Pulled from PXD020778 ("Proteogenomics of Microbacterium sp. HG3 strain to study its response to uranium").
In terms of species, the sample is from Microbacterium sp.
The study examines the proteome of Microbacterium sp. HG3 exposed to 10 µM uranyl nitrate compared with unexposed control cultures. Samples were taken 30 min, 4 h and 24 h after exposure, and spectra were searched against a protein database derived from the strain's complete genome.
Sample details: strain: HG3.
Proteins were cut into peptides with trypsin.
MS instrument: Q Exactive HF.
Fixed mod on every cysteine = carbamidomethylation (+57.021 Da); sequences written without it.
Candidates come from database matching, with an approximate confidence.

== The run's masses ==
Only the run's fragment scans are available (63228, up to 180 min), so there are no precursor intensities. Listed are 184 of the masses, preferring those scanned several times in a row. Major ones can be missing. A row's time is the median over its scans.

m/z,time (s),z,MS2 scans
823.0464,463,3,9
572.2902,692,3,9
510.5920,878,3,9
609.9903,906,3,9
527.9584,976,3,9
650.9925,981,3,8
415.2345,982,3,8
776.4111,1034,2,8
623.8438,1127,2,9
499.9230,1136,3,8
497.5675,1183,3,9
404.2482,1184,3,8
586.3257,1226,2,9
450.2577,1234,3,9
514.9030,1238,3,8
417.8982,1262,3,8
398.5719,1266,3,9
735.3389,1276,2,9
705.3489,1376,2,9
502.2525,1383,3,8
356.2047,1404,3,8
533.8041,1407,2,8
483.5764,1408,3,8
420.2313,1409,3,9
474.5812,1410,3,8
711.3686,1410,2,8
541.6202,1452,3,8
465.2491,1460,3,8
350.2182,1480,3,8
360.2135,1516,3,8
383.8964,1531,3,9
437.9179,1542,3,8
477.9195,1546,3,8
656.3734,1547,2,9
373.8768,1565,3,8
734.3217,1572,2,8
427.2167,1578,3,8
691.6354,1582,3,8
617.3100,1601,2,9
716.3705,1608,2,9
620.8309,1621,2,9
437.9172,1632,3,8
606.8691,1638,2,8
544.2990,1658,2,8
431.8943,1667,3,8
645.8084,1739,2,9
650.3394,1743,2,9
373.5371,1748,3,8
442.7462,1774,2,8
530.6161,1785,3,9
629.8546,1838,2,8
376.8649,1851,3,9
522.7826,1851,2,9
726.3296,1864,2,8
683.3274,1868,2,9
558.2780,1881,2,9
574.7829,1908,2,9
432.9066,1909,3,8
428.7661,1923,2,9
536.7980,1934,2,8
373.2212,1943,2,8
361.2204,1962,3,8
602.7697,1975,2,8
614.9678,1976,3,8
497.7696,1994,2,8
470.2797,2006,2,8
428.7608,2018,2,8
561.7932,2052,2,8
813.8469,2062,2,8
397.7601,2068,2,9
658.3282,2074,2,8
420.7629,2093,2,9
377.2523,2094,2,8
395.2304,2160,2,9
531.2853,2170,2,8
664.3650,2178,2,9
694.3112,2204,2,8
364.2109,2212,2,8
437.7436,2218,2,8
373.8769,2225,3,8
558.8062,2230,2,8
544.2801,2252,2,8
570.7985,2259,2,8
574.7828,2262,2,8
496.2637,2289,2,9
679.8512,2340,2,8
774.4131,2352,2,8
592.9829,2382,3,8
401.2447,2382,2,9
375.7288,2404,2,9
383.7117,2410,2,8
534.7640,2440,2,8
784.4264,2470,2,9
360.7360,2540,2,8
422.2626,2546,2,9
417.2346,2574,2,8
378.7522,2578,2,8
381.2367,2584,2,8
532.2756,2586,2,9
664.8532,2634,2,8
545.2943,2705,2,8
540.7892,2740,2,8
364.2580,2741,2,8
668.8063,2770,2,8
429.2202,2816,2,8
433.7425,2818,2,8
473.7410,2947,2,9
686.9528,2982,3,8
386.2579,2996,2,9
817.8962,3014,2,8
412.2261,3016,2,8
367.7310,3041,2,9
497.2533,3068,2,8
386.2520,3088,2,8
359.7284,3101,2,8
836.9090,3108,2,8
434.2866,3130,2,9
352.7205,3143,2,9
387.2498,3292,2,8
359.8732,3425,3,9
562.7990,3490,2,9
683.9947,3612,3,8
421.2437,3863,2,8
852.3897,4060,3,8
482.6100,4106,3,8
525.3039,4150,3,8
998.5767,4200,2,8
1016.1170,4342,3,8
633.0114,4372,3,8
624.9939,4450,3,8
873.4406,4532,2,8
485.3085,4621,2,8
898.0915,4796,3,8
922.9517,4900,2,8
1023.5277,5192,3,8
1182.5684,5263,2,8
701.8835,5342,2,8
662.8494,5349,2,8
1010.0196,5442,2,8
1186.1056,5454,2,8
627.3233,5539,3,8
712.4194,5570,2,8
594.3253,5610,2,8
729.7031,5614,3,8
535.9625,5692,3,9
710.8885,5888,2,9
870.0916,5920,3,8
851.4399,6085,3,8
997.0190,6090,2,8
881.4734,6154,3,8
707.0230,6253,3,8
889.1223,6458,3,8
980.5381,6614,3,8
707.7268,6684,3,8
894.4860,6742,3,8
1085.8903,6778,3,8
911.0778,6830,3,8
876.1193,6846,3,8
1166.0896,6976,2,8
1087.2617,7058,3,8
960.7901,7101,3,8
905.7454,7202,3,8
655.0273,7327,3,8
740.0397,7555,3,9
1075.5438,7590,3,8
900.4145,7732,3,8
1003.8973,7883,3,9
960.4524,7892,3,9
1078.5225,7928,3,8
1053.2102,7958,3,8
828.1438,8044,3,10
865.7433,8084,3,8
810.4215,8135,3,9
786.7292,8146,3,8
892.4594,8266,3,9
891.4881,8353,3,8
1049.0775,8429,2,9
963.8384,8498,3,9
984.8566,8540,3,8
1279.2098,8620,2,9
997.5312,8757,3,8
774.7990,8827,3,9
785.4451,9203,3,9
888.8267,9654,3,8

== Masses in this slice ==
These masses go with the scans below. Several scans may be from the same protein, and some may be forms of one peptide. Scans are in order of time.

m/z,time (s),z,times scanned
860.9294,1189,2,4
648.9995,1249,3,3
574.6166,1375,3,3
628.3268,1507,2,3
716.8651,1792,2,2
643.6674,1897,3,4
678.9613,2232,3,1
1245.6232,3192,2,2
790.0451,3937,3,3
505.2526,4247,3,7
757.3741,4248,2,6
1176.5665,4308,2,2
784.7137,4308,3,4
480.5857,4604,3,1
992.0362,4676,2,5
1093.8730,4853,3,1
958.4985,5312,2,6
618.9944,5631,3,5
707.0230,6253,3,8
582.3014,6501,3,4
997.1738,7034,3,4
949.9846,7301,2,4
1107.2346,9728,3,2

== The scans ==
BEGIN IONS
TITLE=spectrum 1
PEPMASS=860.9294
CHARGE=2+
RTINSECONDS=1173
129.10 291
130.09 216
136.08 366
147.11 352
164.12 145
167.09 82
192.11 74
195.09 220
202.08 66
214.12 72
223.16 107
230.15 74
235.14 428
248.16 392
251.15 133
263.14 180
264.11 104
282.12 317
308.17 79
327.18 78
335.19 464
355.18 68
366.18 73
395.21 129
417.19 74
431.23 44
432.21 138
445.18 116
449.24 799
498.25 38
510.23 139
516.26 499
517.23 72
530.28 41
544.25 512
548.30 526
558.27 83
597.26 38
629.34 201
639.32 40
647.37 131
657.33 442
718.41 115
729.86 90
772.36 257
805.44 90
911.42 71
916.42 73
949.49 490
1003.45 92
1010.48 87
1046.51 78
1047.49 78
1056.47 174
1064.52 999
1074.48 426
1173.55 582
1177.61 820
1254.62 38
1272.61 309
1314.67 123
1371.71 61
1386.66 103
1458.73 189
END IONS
Interpreted peaks: y1 at 147.11; y2 at 248.16; y3 at 335.19; y4 at 449.24; y5 at 548.30; y6 at 647.37; y7 at 718.41; y8 at 805.44; y10 at 949.49; y11 at 1064.52; y12 at 1177.61; y13 at 1314.67; y15 at 1458.73; y15++ at 729.86; b2 at 263.14; b5 at 544.25; b6 at 657.33; b7 at 772.36; b9 at 916.42; b10 at 1003.45; b11 at 1074.48; b12 at 1173.55; b13 at 1272.61; b14 at 1386.66; y1-H2O at 129.10; y1-NH3 at 130.09; y2-H2O at 230.15; y4-H2O at 431.23; y4-NH3 at 432.21; y11-H2O at 1046.51; y11-NH3 at 1047.49; b6-H2O at 639.32; b11-H2O at 1056.47; b13-H2O at 1254.62; a2 at 235.14; a5 at 516.26; a6 at 629.34; GH-CO internal at 167.09; GH internal at 195.09; NS internal at 202.08; VN internal at 214.12; HL-CO internal at 223.16; HL internal at 251.15; SGH-H2O internal at 264.11; SGH internal at 282.12; GHL internal at 308.17; HLD internal at 366.18; SGHL internal at 395.21; YSGH internal at 445.18; Y immonium at 136.08
ID: VYSGHLDSGSAVVNSTK
Assignment confidence: 99%
From: Elongation factor G (fusA, A0A4Y4B0X9, Microbacterium maritypicum)

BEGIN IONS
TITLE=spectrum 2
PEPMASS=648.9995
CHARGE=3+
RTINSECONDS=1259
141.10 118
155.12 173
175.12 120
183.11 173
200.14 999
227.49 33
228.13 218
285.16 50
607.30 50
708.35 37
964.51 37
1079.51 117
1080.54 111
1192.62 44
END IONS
Interpreted peaks: y1 at 175.12; y5 at 607.30; y6 at 708.35; y9 at 964.51; y11 at 1192.62; b2 at 228.13; b3 at 285.16; a2 at 200.14
ID: NIGIM(+15.99)AHIDAGKTTTTER
Assignment confidence: 90%
From: Elongation factor G (fusA, A0A4Y4B0X9, Microbacterium maritypicum)

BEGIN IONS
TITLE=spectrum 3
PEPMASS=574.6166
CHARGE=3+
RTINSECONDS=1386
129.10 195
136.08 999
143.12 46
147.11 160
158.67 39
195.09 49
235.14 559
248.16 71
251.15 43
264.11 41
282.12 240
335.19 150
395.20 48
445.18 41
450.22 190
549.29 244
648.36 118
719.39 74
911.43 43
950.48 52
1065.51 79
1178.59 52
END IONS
Against scan 1, the neutral mass is about 0.98 Da heavier. Shared peaks include that scan's y1, y2 and y3. Shifted by that mass: that scan's y4 to 450.22, y5 to 549.29, y6 to 648.36, y7 to 719.39, y10 to 950.48.
Interpreted peaks: y1 at 147.11; y2 at 248.16; y3 at 335.19; y4 at 450.22; y5 at 549.29; y6 at 648.36; y7 at 719.39; y10 at 950.48; y11 at 1065.51; y12 at 1178.59; y1-H2O at 129.10; y8-NH3++ at 395.20; a2 at 235.14; GH internal at 195.09; HL internal at 251.15; SGH-H2O internal at 264.11; SGH internal at 282.12; YSGH internal at 445.18; Y immonium at 136.08
ID: VYSGHLDSGSAVVN(+0.98)STK
Assignment confidence: 99%
From: Elongation factor G (fusA, A0A4Y4B0X9, Microbacterium maritypicum)

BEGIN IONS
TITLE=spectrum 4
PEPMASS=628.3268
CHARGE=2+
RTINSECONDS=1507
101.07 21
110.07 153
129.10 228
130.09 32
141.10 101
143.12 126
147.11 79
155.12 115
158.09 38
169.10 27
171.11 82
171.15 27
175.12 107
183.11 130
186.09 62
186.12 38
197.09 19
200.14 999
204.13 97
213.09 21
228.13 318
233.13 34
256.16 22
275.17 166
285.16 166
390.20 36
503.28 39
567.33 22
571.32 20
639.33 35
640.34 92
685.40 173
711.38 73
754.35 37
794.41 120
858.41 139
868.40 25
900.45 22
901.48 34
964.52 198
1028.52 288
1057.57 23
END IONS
Against scan 2, this peptide measures about 689.34 Da lighter. The peaks in common include scan 2's b2 and b3. Shifted by that mass: scan 2's y9 to 275.17 (y3 here), y11 to 503.28 (y5 here).
Interpreted peaks: y1 at 147.11; y2 at 204.13; y3 at 275.17; y4 at 390.20; y5 at 503.28; y6 at 640.34; y7 at 711.38; y8 at 858.41; y10 at 1028.52; b2 at 228.13; b3 at 285.16; y1-H2O at 129.10; y1-NH3 at 130.09; y2-H2O at 186.12; y10-CH4SO at 964.52; a2 at 200.14; IG-CO internal at 143.12; IG internal at 171.11; H immonium at 110.07
ID: NIGIM(+15.99)AHIDAGK
Assignment confidence: 99%
From: Elongation factor G (fusA, A0A4Y4B0X9, Microbacterium maritypicum)

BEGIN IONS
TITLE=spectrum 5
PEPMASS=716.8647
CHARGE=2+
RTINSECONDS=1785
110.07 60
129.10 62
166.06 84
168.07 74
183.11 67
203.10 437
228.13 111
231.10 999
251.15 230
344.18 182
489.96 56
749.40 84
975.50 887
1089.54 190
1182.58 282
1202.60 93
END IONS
Interpreted peaks: y7 at 749.40; y9 at 975.50; y10 at 1089.54; y11 at 1202.60; b2 at 231.10; b3 at 344.18; y1-H2O at 129.10; a2 at 203.10; LN internal at 228.13
ID: TELNPETGQ(+0.98)TTIK
Assignment confidence: 80%
From: Elongation factor G (fusA, A0A4Y4B0X9, Microbacterium maritypicum), if the peptide is right

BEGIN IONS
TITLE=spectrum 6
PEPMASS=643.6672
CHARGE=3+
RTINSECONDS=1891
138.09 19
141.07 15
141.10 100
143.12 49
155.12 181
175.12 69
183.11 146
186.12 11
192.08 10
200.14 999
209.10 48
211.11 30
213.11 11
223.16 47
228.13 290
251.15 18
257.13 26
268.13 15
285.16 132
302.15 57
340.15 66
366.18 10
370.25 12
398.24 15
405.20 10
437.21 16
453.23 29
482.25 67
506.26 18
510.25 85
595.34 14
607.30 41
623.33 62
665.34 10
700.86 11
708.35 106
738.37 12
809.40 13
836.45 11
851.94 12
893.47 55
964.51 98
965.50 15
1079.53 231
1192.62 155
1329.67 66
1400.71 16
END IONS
Relative to scan 2, this peptide measures about 16.00 Da lighter. Shared peaks include scan 2's b2, b3, y1, y5, y6, y9 and y11.
Interpreted peaks: y1 at 175.12; y4 at 506.26; y5 at 607.30; y6 at 708.35; y7 at 836.45; y8 at 893.47; y9 at 964.51; y10 at 1079.53; y11 at 1192.62; y12 at 1329.67; y12++ at 665.34; y13 at 1400.71; y13++ at 700.86; b2 at 228.13; b3 at 285.16; b4 at 398.24; b2-NH3 at 211.11; b3-NH3 at 268.13; b10-NH3++ at 510.25; a2 at 200.14; a4 at 370.25; GK internal at 186.12; AH internal at 209.10; HI-CO internal at 223.16; HI internal at 251.15; GIM internal at 302.15; MAH internal at 340.15; HID internal at 366.18; AHID internal at 437.21; IMAH internal at 453.23
ID: NIGIMAHIDAGKTTTTER
Assignment confidence: 99%
From: Elongation factor G (fusA, A0A4Y4B0X9, Microbacterium maritypicum)

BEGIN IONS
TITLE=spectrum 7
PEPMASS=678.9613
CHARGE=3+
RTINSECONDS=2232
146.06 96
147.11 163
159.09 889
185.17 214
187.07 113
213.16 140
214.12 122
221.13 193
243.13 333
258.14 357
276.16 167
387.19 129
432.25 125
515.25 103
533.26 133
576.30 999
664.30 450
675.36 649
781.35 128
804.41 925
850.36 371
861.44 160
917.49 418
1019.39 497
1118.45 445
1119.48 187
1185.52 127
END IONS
Interpreted peaks: y1 at 147.11; y2 at 276.16; y4 at 533.26; y5 at 664.30; y6 at 850.36; b8 at 781.35; b12 at 1185.52; y2-H2O at 258.14; y3-NH3 at 387.19; y4-H2O at 515.25; W immonium at 159.09
ID: LGETHDGASTTDWMEQEK
Assignment confidence: 90%
From: Elongation factor G (fusA, A0A4Y4B0X9, Microbacterium maritypicum)
Probable second peptide in the scan: TFGHENM(+15.99)GEVIEVGSGVEK [z=3] - y4 at 432.25; y6 at 576.30; y7 at 675.36; y8 at 804.41; y9 at 917.49; b9 at 1019.39; b10 at 1118.45

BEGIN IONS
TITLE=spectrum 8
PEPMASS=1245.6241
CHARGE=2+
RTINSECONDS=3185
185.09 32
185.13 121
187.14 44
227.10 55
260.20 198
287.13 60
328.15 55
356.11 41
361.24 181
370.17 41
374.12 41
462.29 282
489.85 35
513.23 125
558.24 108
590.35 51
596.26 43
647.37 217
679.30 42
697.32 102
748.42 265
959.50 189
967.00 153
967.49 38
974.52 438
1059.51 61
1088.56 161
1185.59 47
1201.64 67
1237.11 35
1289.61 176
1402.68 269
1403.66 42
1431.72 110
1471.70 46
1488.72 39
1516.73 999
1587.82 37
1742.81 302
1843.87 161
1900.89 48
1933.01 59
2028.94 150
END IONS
Interpreted peaks: y2 at 260.20; y3 at 361.24; y4 at 462.29; y5 at 590.35; y6 at 647.37; y7 at 748.42; y9 at 974.52; y10 at 1088.56; y11 at 1201.64; y14 at 1587.82; y17 at 1933.01; y17++ at 967.00; b2 at 185.13; b5 at 558.24; b9 at 1059.51; b11 at 1289.61; b12 at 1402.68; b13 at 1516.73; b15 at 1742.81; b16 at 1843.87; b17 at 1900.89; b18 at 2028.94; precursor-NH3++ at 1237.11; PE internal at 227.10; TGQ internal at 287.13; PET internal at 328.15; PETGQ internal at 513.23
ID: LAEEDPTFRTELNPETGQTTIK
Assignment confidence: 99%
From: Elongation factor G (fusA, A0A4Y4B0X9, Microbacterium maritypicum)

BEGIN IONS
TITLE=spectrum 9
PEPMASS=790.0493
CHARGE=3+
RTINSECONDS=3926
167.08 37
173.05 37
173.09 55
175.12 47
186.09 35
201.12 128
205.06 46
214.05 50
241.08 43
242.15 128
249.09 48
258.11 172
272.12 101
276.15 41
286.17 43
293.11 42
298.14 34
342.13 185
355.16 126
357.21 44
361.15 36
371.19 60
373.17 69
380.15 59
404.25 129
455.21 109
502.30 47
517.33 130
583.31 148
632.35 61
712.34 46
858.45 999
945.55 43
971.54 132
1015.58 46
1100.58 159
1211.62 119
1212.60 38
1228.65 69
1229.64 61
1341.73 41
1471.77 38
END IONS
Interpreted peaks: y2 at 276.15; y3 at 404.25; y4 at 517.33; y5 at 632.35; y7 at 858.45; y8 at 971.54; y9 at 1100.58; y10 at 1228.65; y11 at 1341.73; b2 at 173.05; b3 at 272.12; b4 at 373.17; y10-NH3 at 1211.62; b4-H2O at 355.16; VT internal at 201.12; M(+15.99)G internal at 205.06; IQ internal at 242.15; TM(+15.99) internal at 249.09; QE internal at 258.11; YE internal at 293.11; PED internal at 342.13; DLK internal at 357.21; EIQ internal at 371.19; SYE internal at 380.15; IPED internal at 455.21; PEDLK internal at 583.31
ID: GDVTM(+15.99)GASYEIQEIPEDLKEK
Assignment confidence: 99%
From: Elongation factor G (fusA, A0A4Y4B0X9, Microbacterium maritypicum)

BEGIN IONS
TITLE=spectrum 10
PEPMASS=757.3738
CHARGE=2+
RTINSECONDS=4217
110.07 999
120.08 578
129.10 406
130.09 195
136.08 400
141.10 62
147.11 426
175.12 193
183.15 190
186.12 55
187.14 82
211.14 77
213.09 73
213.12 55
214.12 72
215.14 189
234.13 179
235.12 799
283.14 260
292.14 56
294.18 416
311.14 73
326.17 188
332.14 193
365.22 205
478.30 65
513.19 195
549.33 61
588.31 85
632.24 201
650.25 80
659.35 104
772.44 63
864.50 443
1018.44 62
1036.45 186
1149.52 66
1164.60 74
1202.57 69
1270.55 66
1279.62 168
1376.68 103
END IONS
Interpreted peaks: y1 at 147.11; y2 at 294.18; y3 at 365.22; y4 at 478.30; y5 at 549.33; y8 at 864.50; y11 at 1164.60; y12 at 1279.62; y13 at 1376.68; b2 at 235.12; b6 at 650.25; b10 at 1036.45; b11 at 1149.52; y1-H2O at 129.10; y1-NH3 at 130.09; b3-H2O at 332.14; b6-H2O at 632.24; b10-H2O at 1018.44; b12-H2O at 1202.57; PD internal at 213.09; PDAND internal at 513.19; H immonium at 110.07; F immonium at 120.08
ID: HPDANDPFAALAFK
Assignment confidence: 99%
From: Elongation factor G (fusA, A0A4Y4B0X9, Microbacterium maritypicum)

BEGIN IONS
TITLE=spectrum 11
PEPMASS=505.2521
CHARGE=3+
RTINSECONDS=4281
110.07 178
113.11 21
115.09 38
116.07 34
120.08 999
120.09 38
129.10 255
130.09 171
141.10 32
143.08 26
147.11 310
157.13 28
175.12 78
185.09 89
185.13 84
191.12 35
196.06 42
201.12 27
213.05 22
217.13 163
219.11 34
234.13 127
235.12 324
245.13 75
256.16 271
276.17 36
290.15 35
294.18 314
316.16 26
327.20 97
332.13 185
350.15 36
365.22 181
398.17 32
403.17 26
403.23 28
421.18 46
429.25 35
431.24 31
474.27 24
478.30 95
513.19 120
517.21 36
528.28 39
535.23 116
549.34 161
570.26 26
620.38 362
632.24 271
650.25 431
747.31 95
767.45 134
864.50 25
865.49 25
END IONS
Same neutral mass as scan 10, at another charge. The peaks in common include that scan's b2, b6, y1, y2, y3, y4, y5 and y8.
Interpreted peaks: y1 at 147.11; y2 at 294.18; y3 at 365.22; y4 at 478.30; y5 at 549.34; y6 at 620.38; y7 at 767.45; y8 at 864.50; b2 at 235.12; b3 at 350.15; b4 at 421.18; b5 at 535.23; b6 at 650.25; b7 at 747.31; y1-H2O at 129.10; y1-NH3 at 130.09; y2-H2O at 276.17; b3-H2O at 332.13; b4-H2O at 403.17; b5-H2O at 517.21; b6-H2O at 632.24; AA-CO internal at 115.09; AA internal at 143.08; AL-CO internal at 157.13; AL internal at 185.13; FA-CO internal at 191.12; PF-CO internal at 217.13; FA internal at 219.11; PF internal at 245.13; AAL internal at 256.16; FAA internal at 290.15; PFA internal at 316.16; AALA internal at 327.20; PDAN internal at 398.17; FAAL internal at 403.23; PDAND internal at 513.19; H immonium at 110.07; F immonium at 120.08
ID: HPDANDPFAALAFK
Assignment confidence: 99%
From: Elongation factor G (fusA, A0A4Y4B0X9, Microbacterium maritypicum)

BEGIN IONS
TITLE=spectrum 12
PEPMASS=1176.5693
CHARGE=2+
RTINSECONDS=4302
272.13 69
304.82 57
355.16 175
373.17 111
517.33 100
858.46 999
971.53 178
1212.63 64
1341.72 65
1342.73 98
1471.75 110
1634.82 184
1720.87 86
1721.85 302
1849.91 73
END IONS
Compared with scan 9, this peptide measures about 16.00 Da lighter. The peaks in common include scan 9's b3, b4, y4, y7, y8 and y11.
Interpreted peaks: y4 at 517.33; y7 at 858.46; y8 at 971.53; y11 at 1341.72; y14 at 1720.87; b3 at 272.13; b4 at 373.17; b4-H2O at 355.16; y11 13C at 1342.73
ID: GDVTMGASYEIQEIPEDLKEK
Assignment confidence: 90%
From: Elongation factor G (fusA, A0A4Y4B0X9, Microbacterium maritypicum)

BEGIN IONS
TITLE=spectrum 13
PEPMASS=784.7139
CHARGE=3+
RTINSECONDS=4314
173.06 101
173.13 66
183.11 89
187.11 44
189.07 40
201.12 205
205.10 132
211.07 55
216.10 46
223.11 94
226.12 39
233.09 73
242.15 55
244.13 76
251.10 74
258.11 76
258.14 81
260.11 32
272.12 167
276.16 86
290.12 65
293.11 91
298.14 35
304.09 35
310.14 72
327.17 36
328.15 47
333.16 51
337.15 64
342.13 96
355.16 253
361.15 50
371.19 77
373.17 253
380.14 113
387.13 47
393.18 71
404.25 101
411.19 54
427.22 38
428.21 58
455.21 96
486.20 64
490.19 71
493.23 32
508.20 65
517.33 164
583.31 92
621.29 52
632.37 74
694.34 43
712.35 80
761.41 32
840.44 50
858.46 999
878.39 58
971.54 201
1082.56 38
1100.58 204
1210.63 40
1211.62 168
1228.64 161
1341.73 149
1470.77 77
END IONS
The same neutral mass as scan 12, at another charge and at about the same time. Recurring here: that scan's b3, b4, y4, y7, y8 and y11.
Interpreted peaks: y2 at 276.16; y3 at 404.25; y4 at 517.33; y5 at 632.37; y6 at 761.41; y7 at 858.46; y8 at 971.54; y9 at 1100.58; y10 at 1228.64; y11 at 1341.73; y12 at 1470.77; y18+++ at 694.34; b2 at 173.06; b3 at 272.12; b4 at 373.17; y7-H2O at 840.44; y9-H2O at 1082.56; y10-H2O at 1210.63; y10-NH3 at 1211.62; b4-H2O at 355.16; b5-H2O at 486.20; a3 at 244.13; VT-CO internal at 173.13; VT-H2O internal at 183.11; MG internal at 189.07; VT internal at 201.12; TM-CO internal at 205.10; GAS internal at 216.10; SY-CO internal at 223.11; TM internal at 233.09; IQ internal at 242.15; SY internal at 251.10; QE internal at 258.11; MGA internal at 260.11; TMG internal at 290.12; YE internal at 293.11; PED internal at 342.13; TMGA internal at 361.15; EIQ internal at 371.19; SYE internal at 380.14; IPED internal at 455.21; SYEI internal at 493.23; PEDLK internal at 583.31; PEDLKE internal at 712.35
ID: GDVTMGASYEIQEIPEDLKEK
Assignment confidence: 99%
From: Elongation factor G (fusA, A0A4Y4B0X9, Microbacterium maritypicum)

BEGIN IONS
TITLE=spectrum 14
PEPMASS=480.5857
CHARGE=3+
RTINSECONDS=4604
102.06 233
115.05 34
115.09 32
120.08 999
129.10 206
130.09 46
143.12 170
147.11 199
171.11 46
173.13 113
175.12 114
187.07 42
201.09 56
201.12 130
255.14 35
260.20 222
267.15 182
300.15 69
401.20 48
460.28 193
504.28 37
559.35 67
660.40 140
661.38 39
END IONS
Interpreted peaks: y1 at 147.11; y2 at 260.20; y4 at 460.28; y5 at 559.35; y6 at 660.40; y1-H2O at 129.10; y1-NH3 at 130.09; a2 at 267.15; GG internal at 115.05; VA-CO internal at 143.12; VA internal at 171.11; TV-CO internal at 173.13; GE internal at 187.07; AE internal at 201.09; TV internal at 201.12; VAE internal at 300.15; TVAE internal at 401.20; E immonium at 102.06; F immonium at 120.08
ID: FFGGEELTVAEIK
Assignment confidence: 90%
From: Elongation factor G (fusA, A0A4Y4B0X9, Microbacterium maritypicum)

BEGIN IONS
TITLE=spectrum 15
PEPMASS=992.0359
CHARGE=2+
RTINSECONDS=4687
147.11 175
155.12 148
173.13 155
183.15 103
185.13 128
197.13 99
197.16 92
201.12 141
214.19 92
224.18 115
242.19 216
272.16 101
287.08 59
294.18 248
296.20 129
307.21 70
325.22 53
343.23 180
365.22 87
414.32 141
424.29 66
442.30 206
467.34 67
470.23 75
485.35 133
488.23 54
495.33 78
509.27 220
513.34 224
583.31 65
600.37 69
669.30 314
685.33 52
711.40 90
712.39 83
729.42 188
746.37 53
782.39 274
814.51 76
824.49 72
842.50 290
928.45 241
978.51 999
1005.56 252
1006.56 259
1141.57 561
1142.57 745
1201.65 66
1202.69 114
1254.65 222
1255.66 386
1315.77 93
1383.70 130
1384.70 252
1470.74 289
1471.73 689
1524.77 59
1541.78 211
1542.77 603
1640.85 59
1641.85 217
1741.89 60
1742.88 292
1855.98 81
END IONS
Interpreted peaks: y1 at 147.11; y2 at 294.18; y3 at 365.22; y5 at 509.27; y6 at 669.30; y7 at 782.39; y9 at 978.51; y10 at 1141.57; y11 at 1254.65; y12 at 1383.70; y13 at 1470.74; y14 at 1541.78; y15 at 1640.85; y16 at 1741.89; b2 at 242.19; b3 at 343.23; b4 at 442.30; b5 at 513.34; b6 at 600.37; b7 at 729.42; b8 at 842.50; b9 at 1005.56; b2-H2O at 224.18; b3-H2O at 325.22; b4-H2O at 424.29; b5-H2O at 495.33; b7-H2O at 711.40; b7-NH3 at 712.39; b8-H2O at 824.49; a2 at 214.19; a5 at 485.35; a8 at 814.51; TV-CO internal at 173.13; PV internal at 197.13; TV internal at 201.12; TVA internal at 272.16; b9 13C at 1006.56; y10 13C at 1142.57
ID: KLTVASEIYPVLCGSAFK
Assignment confidence: 99%
From: Elongation factor G (fusA, A0A4Y4B0X9, Microbacterium maritypicum)

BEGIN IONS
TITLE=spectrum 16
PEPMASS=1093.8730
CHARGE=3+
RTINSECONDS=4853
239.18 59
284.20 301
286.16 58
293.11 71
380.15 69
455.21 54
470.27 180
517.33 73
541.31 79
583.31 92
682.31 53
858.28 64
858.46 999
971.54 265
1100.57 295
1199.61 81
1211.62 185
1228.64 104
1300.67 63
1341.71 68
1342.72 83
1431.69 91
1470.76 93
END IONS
Compared with scan 12, this peptide measures about 927.47 Da heavier. The peaks in common include that scan's y4, y7, y8 and y11. Shifted by that mass: that scan's b3 to 1199.61 (b12 here), b4 to 1300.67 (b13 here).
Interpreted peaks: y4 at 517.33; y7 at 858.46; y8 at 971.54; y9 at 1100.57; y10 at 1228.64; y11 at 1341.71; y12 at 1470.76; b3 at 284.20; b4 at 470.27; b5 at 541.31; b12 at 1199.61; b13 at 1300.67; b14 at 1431.69; y10-NH3 at 1211.62; VW internal at 286.16; YE internal at 293.11; SYE internal at 380.15; IPED internal at 455.21; PEDLK internal at 583.31; y11 13C at 1342.72
ID: ALVWAGDSKGDVTMGASYEIQEIPEDLKEK
Assignment confidence: 85%
Not ruled out: ALVWAGDAKGDVTM(+15.99)GASYEIQEIPEDLKEK, probability 5%
Another sequence also explains some of the peaks.
From: Elongation factor G (fusA, A0A4Y4B0X9, Microbacterium maritypicum)

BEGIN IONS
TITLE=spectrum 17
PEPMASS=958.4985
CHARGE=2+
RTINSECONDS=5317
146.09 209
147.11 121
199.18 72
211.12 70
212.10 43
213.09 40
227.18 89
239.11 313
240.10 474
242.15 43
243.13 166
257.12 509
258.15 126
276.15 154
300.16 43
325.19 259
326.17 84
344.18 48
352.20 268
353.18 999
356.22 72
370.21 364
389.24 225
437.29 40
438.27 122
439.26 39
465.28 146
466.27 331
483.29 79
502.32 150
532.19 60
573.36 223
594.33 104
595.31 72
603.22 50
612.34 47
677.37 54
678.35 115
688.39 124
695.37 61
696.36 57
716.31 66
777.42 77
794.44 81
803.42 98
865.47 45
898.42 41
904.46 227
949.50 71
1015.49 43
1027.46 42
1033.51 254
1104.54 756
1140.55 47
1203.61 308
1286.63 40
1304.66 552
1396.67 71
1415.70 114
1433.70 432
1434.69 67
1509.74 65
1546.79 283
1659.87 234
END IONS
Interpreted peaks: y1 at 147.11; y2 at 276.15; y3 at 389.24; y4 at 502.32; y5 at 573.36; y6 at 688.39; y7 at 803.42; y8 at 904.46; y9 at 1033.51; y10 at 1104.54; y11 at 1203.61; y12 at 1304.66; y13 at 1433.70; y14 at 1546.79; y15 at 1659.87; b2 at 257.12; b3 at 370.21; b4 at 483.29; b5 at 612.34; y2-H2O at 258.15; y9-H2O at 1015.49; y13-H2O at 1415.70; b2-H2O at 239.11; b2-NH3 at 240.10; b3-H2O at 352.20; b3-NH3 at 353.18; b4-H2O at 465.28; b4-NH3 at 466.27; b5-H2O at 594.33; b5-NH3 at 595.31; b6-H2O at 695.37; b6-NH3 at 696.36; b7-H2O at 794.44; b13-H2O at 1396.67; b14-H2O at 1509.74; precursor-H2O++ at 949.50; LL-CO internal at 199.18; LL internal at 227.18; QL internal at 242.15; LE internal at 243.13; VAE internal at 300.16; LET-H2O internal at 326.17; LET internal at 344.18; LLE internal at 356.22
ID: QQLLETVAETDDALLEK
Assignment confidence: 99%
From: Elongation factor G (fusA, A0A4Y4B0X9, Microbacterium maritypicum)

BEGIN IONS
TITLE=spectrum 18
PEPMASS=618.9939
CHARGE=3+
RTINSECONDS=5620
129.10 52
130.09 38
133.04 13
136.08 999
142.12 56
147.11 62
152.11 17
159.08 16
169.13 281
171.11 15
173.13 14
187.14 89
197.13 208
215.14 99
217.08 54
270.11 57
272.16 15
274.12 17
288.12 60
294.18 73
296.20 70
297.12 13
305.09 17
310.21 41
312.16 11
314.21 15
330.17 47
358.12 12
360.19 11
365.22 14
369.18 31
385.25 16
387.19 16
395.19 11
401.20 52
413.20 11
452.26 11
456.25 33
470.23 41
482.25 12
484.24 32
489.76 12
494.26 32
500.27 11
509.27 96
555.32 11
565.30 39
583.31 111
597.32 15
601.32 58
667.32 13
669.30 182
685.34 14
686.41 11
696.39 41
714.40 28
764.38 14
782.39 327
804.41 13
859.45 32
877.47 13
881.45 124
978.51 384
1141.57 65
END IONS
Against scan 15, the neutral mass is about 128.10 Da lighter. Recurring here: scan 15's y1, y2, y3, y5, y6, y7, y9 and y10. Moved by the same mass: scan 15's b3 to 215.14 (b2 here), b4 to 314.21 (b3 here), b5 to 385.25 (b4 here), b7 to 601.32 (b6 here), b8 to 714.40 (b7 here).
Interpreted peaks: y1 at 147.11; y2 at 294.18; y3 at 365.22; y4 at 452.26; y5 at 509.27; y6 at 669.30; y7 at 782.39; y8 at 881.45; y9 at 978.51; y9++ at 489.76; y10 at 1141.57; b2 at 215.14; b3 at 314.21; b4 at 385.25; b6 at 601.32; b7 at 714.40; b8 at 877.47; y1-H2O at 129.10; y1-NH3 at 130.09; y7-H2O at 764.38; b2-H2O at 197.13; b3-H2O at 296.20; b6-H2O at 583.31; b7-H2O at 696.39; b8-H2O at 859.45; a2 at 187.14; a7 at 686.41; AS internal at 159.08; VA internal at 171.11; SE internal at 217.08; ASE-H2O internal at 270.11; TVA internal at 272.16; LC internal at 274.12; ASE internal at 288.12; CGS internal at 305.09; PVL internal at 310.21; SEI-H2O internal at 312.16; SEI internal at 330.17; YPV internal at 360.19; VASE internal at 387.19; ASEI internal at 401.20; C(cam) immonium at 133.04; Y immonium at 136.08
ID: LTVASEIYPVLCGSAFK
Assignment confidence: 99%
From: Elongation factor G (fusA, A0A4Y4B0X9, Microbacterium maritypicum)

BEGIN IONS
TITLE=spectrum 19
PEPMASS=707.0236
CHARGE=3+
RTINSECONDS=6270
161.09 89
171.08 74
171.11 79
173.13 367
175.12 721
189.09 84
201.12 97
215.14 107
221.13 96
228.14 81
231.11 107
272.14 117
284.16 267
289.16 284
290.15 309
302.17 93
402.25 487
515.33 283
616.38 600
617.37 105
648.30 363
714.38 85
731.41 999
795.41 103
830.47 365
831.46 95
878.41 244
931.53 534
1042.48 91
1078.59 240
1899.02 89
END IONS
Interpreted peaks: y1 at 175.12; y2 at 289.16; y3 at 402.25; y4 at 515.33; y5 at 616.38; y6 at 731.41; y7 at 830.47; y8 at 931.53; y9 at 1078.59; b8 at 878.41; y2-NH3 at 272.14; y6-NH3 at 714.38; LG internal at 171.11; TV-CO internal at 173.13; TV internal at 201.12; TI internal at 215.14; IN internal at 228.14
ID: MDKLGADFYFTVDTIINR
Assignment confidence: 99%
From: Elongation factor G (fusA, A0A4Y4B0X9, Microbacterium maritypicum)

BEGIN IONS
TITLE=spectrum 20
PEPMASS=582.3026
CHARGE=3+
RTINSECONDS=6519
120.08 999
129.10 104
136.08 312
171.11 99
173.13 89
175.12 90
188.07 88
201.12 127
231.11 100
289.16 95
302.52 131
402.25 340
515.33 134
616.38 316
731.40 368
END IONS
Against scan 19, this peptide measures about 374.16 Da lighter. Shared peaks include that scan's y1, y2, y3, y4, y5 and y6.
Interpreted peaks: y1 at 175.12; y2 at 289.16; y3 at 402.25; y4 at 515.33; y5 at 616.38; y6 at 731.40; b2 at 171.11; TV-CO internal at 173.13; TV internal at 201.12; F immonium at 120.08; Y immonium at 136.08
ID: LGADFYFTVDTIINR
Assignment confidence: 99%
From: Elongation factor G (fusA, A0A4Y4B0X9, Microbacterium maritypicum)

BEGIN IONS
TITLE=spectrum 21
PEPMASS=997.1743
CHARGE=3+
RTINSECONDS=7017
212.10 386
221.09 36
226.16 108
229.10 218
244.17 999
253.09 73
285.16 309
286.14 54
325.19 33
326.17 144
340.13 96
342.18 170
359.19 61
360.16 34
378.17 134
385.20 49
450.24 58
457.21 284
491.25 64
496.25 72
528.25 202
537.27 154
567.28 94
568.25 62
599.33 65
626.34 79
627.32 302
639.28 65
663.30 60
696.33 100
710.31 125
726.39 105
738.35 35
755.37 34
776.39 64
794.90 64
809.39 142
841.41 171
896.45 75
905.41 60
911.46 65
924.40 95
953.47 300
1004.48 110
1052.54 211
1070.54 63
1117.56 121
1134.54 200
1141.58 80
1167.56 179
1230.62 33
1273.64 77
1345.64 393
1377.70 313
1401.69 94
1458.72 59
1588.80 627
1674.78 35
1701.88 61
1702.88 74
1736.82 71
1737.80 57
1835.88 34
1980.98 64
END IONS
Interpreted peaks: y2 at 244.17; y3 at 359.19; y4 at 496.25; y5 at 567.28; y6 at 696.33; y8 at 896.45; y9 at 953.47; y10 at 1052.54; y11 at 1167.56; y13 at 1377.70; y15 at 1588.80; y15++ at 794.90; y16 at 1701.88; b3 at 285.16; b6 at 626.34; b9 at 911.46; y2-H2O at 226.16; y23-NH3++ at 1230.62; PN internal at 212.10; PM internal at 229.10; HD internal at 253.09; DAV internal at 286.14; VQP internal at 325.19; PLD internal at 326.17; PML internal at 342.18; MLD internal at 360.16; VDY internal at 378.17; PMLD internal at 457.21; PMLDA internal at 528.25; PNPLD internal at 537.27; PMLDAV internal at 627.32; y16 13C at 1702.88
ID: GVQPMLDAVVDYLPNPLDVGSIEAHDPK
Assignment confidence: 99%
From: Elongation factor G (fusA, A0A4Y4B0X9, Microbacterium maritypicum)

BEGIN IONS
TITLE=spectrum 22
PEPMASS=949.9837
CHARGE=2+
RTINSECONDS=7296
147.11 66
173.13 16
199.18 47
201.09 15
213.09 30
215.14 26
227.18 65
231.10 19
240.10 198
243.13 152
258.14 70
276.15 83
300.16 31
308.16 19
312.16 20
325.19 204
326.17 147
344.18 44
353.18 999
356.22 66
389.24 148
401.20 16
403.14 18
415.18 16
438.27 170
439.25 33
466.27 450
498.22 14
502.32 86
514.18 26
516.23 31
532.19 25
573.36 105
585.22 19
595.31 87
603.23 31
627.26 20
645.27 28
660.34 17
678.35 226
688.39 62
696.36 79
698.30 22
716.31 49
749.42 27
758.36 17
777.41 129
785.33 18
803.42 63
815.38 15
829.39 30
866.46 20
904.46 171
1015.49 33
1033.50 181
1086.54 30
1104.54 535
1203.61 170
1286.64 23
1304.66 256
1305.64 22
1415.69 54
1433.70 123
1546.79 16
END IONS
Compared with scan 17, this peptide measures about 17.03 Da lighter. Recurring here: scan 17's y6, y8, y9, y10, y11, y12, y13 and y14. Moved by the same mass: that scan's b2 to 240.10, b3 to 353.18, b4 to 466.27, b5 to 595.31.
Interpreted peaks: y1 at 147.11; y2 at 276.15; y3 at 389.24; y4 at 502.32; y5 at 573.36; y6 at 688.39; y8 at 904.46; y9 at 1033.50; y10 at 1104.54; y11 at 1203.61; y12 at 1304.66; y13 at 1433.70; y14 at 1546.79; b2 at 240.10; b3 at 353.18; b4 at 466.27; b5 at 595.31; b6 at 696.36; b8 at 866.46; y2-H2O at 258.14; y9-H2O at 1015.49; y10-H2O at 1086.54; y12-H2O at 1286.64; y13-H2O at 1415.69; b6-H2O at 678.35; b7-H2O at 777.41; a3 at 325.19; a4 at 438.27; LL-CO internal at 199.18; AE internal at 201.09; ET-H2O internal at 213.09; LE-CO internal at 215.14; LL internal at 227.18; ET internal at 231.10; LE internal at 243.13; VAE internal at 300.16; LET-H2O internal at 326.17; LET internal at 344.18; LLE internal at 356.22; ETVA internal at 401.20; TDDA internal at 403.14; DDAL internal at 415.18
ID: (-17.03)-QQLLETVAETDDALLEK
Assignment confidence: 99%
From: Elongation factor G (fusA, A0A4Y4B0X9, Microbacterium maritypicum)

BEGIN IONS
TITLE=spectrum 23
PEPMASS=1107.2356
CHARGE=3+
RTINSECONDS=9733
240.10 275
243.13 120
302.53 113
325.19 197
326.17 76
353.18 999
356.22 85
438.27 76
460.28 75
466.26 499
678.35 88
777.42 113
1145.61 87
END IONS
Compared with scan 22, the neutral mass is about 1420.73 Da heavier. Shared peaks include scan 22's b2, b3 and b4.
Interpreted peaks: y4 at 460.28; y11 at 1145.61; b2 at 240.10; b3 at 353.18; b4 at 466.26; b6-H2O at 678.35; b7-H2O at 777.42; a3 at 325.19; a4 at 438.27; LE internal at 243.13; LLE internal at 356.22
ID: (-17.03)-QQLLETVAETDDALLEKFFGGEELTVAEIK
Assignment confidence: 60%
From: Elongation factor G (fusA, A0A4Y4B0X9, Microbacterium maritypicum), if the peptide is right

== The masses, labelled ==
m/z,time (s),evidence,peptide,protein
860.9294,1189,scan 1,VYSGHLDSGSAVVNSTK,fusA
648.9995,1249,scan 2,NIGIM(+15.99)AHIDAGKTTTTER,fusA
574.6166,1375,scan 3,VYSGHLDSGSAVVN(+0.98)STK,fusA
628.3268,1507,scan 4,NIGIM(+15.99)AHIDAGK,fusA
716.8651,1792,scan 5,TELNPETGQ(+0.98)TTIK (uncertain),"fusA, if the peptide is right"
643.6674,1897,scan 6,NIGIMAHIDAGKTTTTER,fusA
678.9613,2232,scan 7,LGETHDGASTTDWMEQEK,fusA
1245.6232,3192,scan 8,LAEEDPTFRTELNPETGQTTIK,fusA
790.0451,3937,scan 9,GDVTM(+15.99)GASYEIQEIPEDLKEK,fusA
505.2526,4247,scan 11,HPDANDPFAALAFK,fusA
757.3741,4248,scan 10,HPDANDPFAALAFK,fusA
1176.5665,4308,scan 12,GDVTMGASYEIQEIPEDLKEK,fusA
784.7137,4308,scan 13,GDVTMGASYEIQEIPEDLKEK,fusA
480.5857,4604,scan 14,FFGGEELTVAEIK,fusA
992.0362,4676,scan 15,KLTVASEIYPVLCGSAFK,fusA
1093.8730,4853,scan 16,ALVWAGDSKGDVTMGASYEIQEIPEDLKEK,fusA
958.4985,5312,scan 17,QQLLETVAETDDALLEK,fusA
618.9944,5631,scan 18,LTVASEIYPVLCGSAFK,fusA
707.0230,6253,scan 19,MDKLGADFYFTVDTIINR,fusA
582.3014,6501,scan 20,LGADFYFTVDTIINR,fusA
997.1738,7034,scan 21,GVQPMLDAVVDYLPNPLDVGSIEAHDPK,fusA
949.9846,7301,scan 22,(-17.03)-QQLLETVAETDDALLEK,fusA
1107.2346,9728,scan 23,(-17.03)-QQLLETVAETDDALLEKFFGGEELTVAEIK (uncertain),"fusA, if the peptide is right"

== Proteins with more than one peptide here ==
- Scans 1, 2, 3, 4, 6, 7, 8, 9, 10, 11, 12, 13, 14, 15, 16, 17, 18, 19, 20, 21 and 22: 15 peptides of Elongation factor G (fusA, A0A4Y4B0X9, Microbacterium maritypicum). These scans cover residues 14-31, 42-59, 139-156, 185-214, 220-249, 254-271, 274-301, 310-323, 338-354 and 438-459 of its 704 residues. Scans 5 and 23 may belong here too.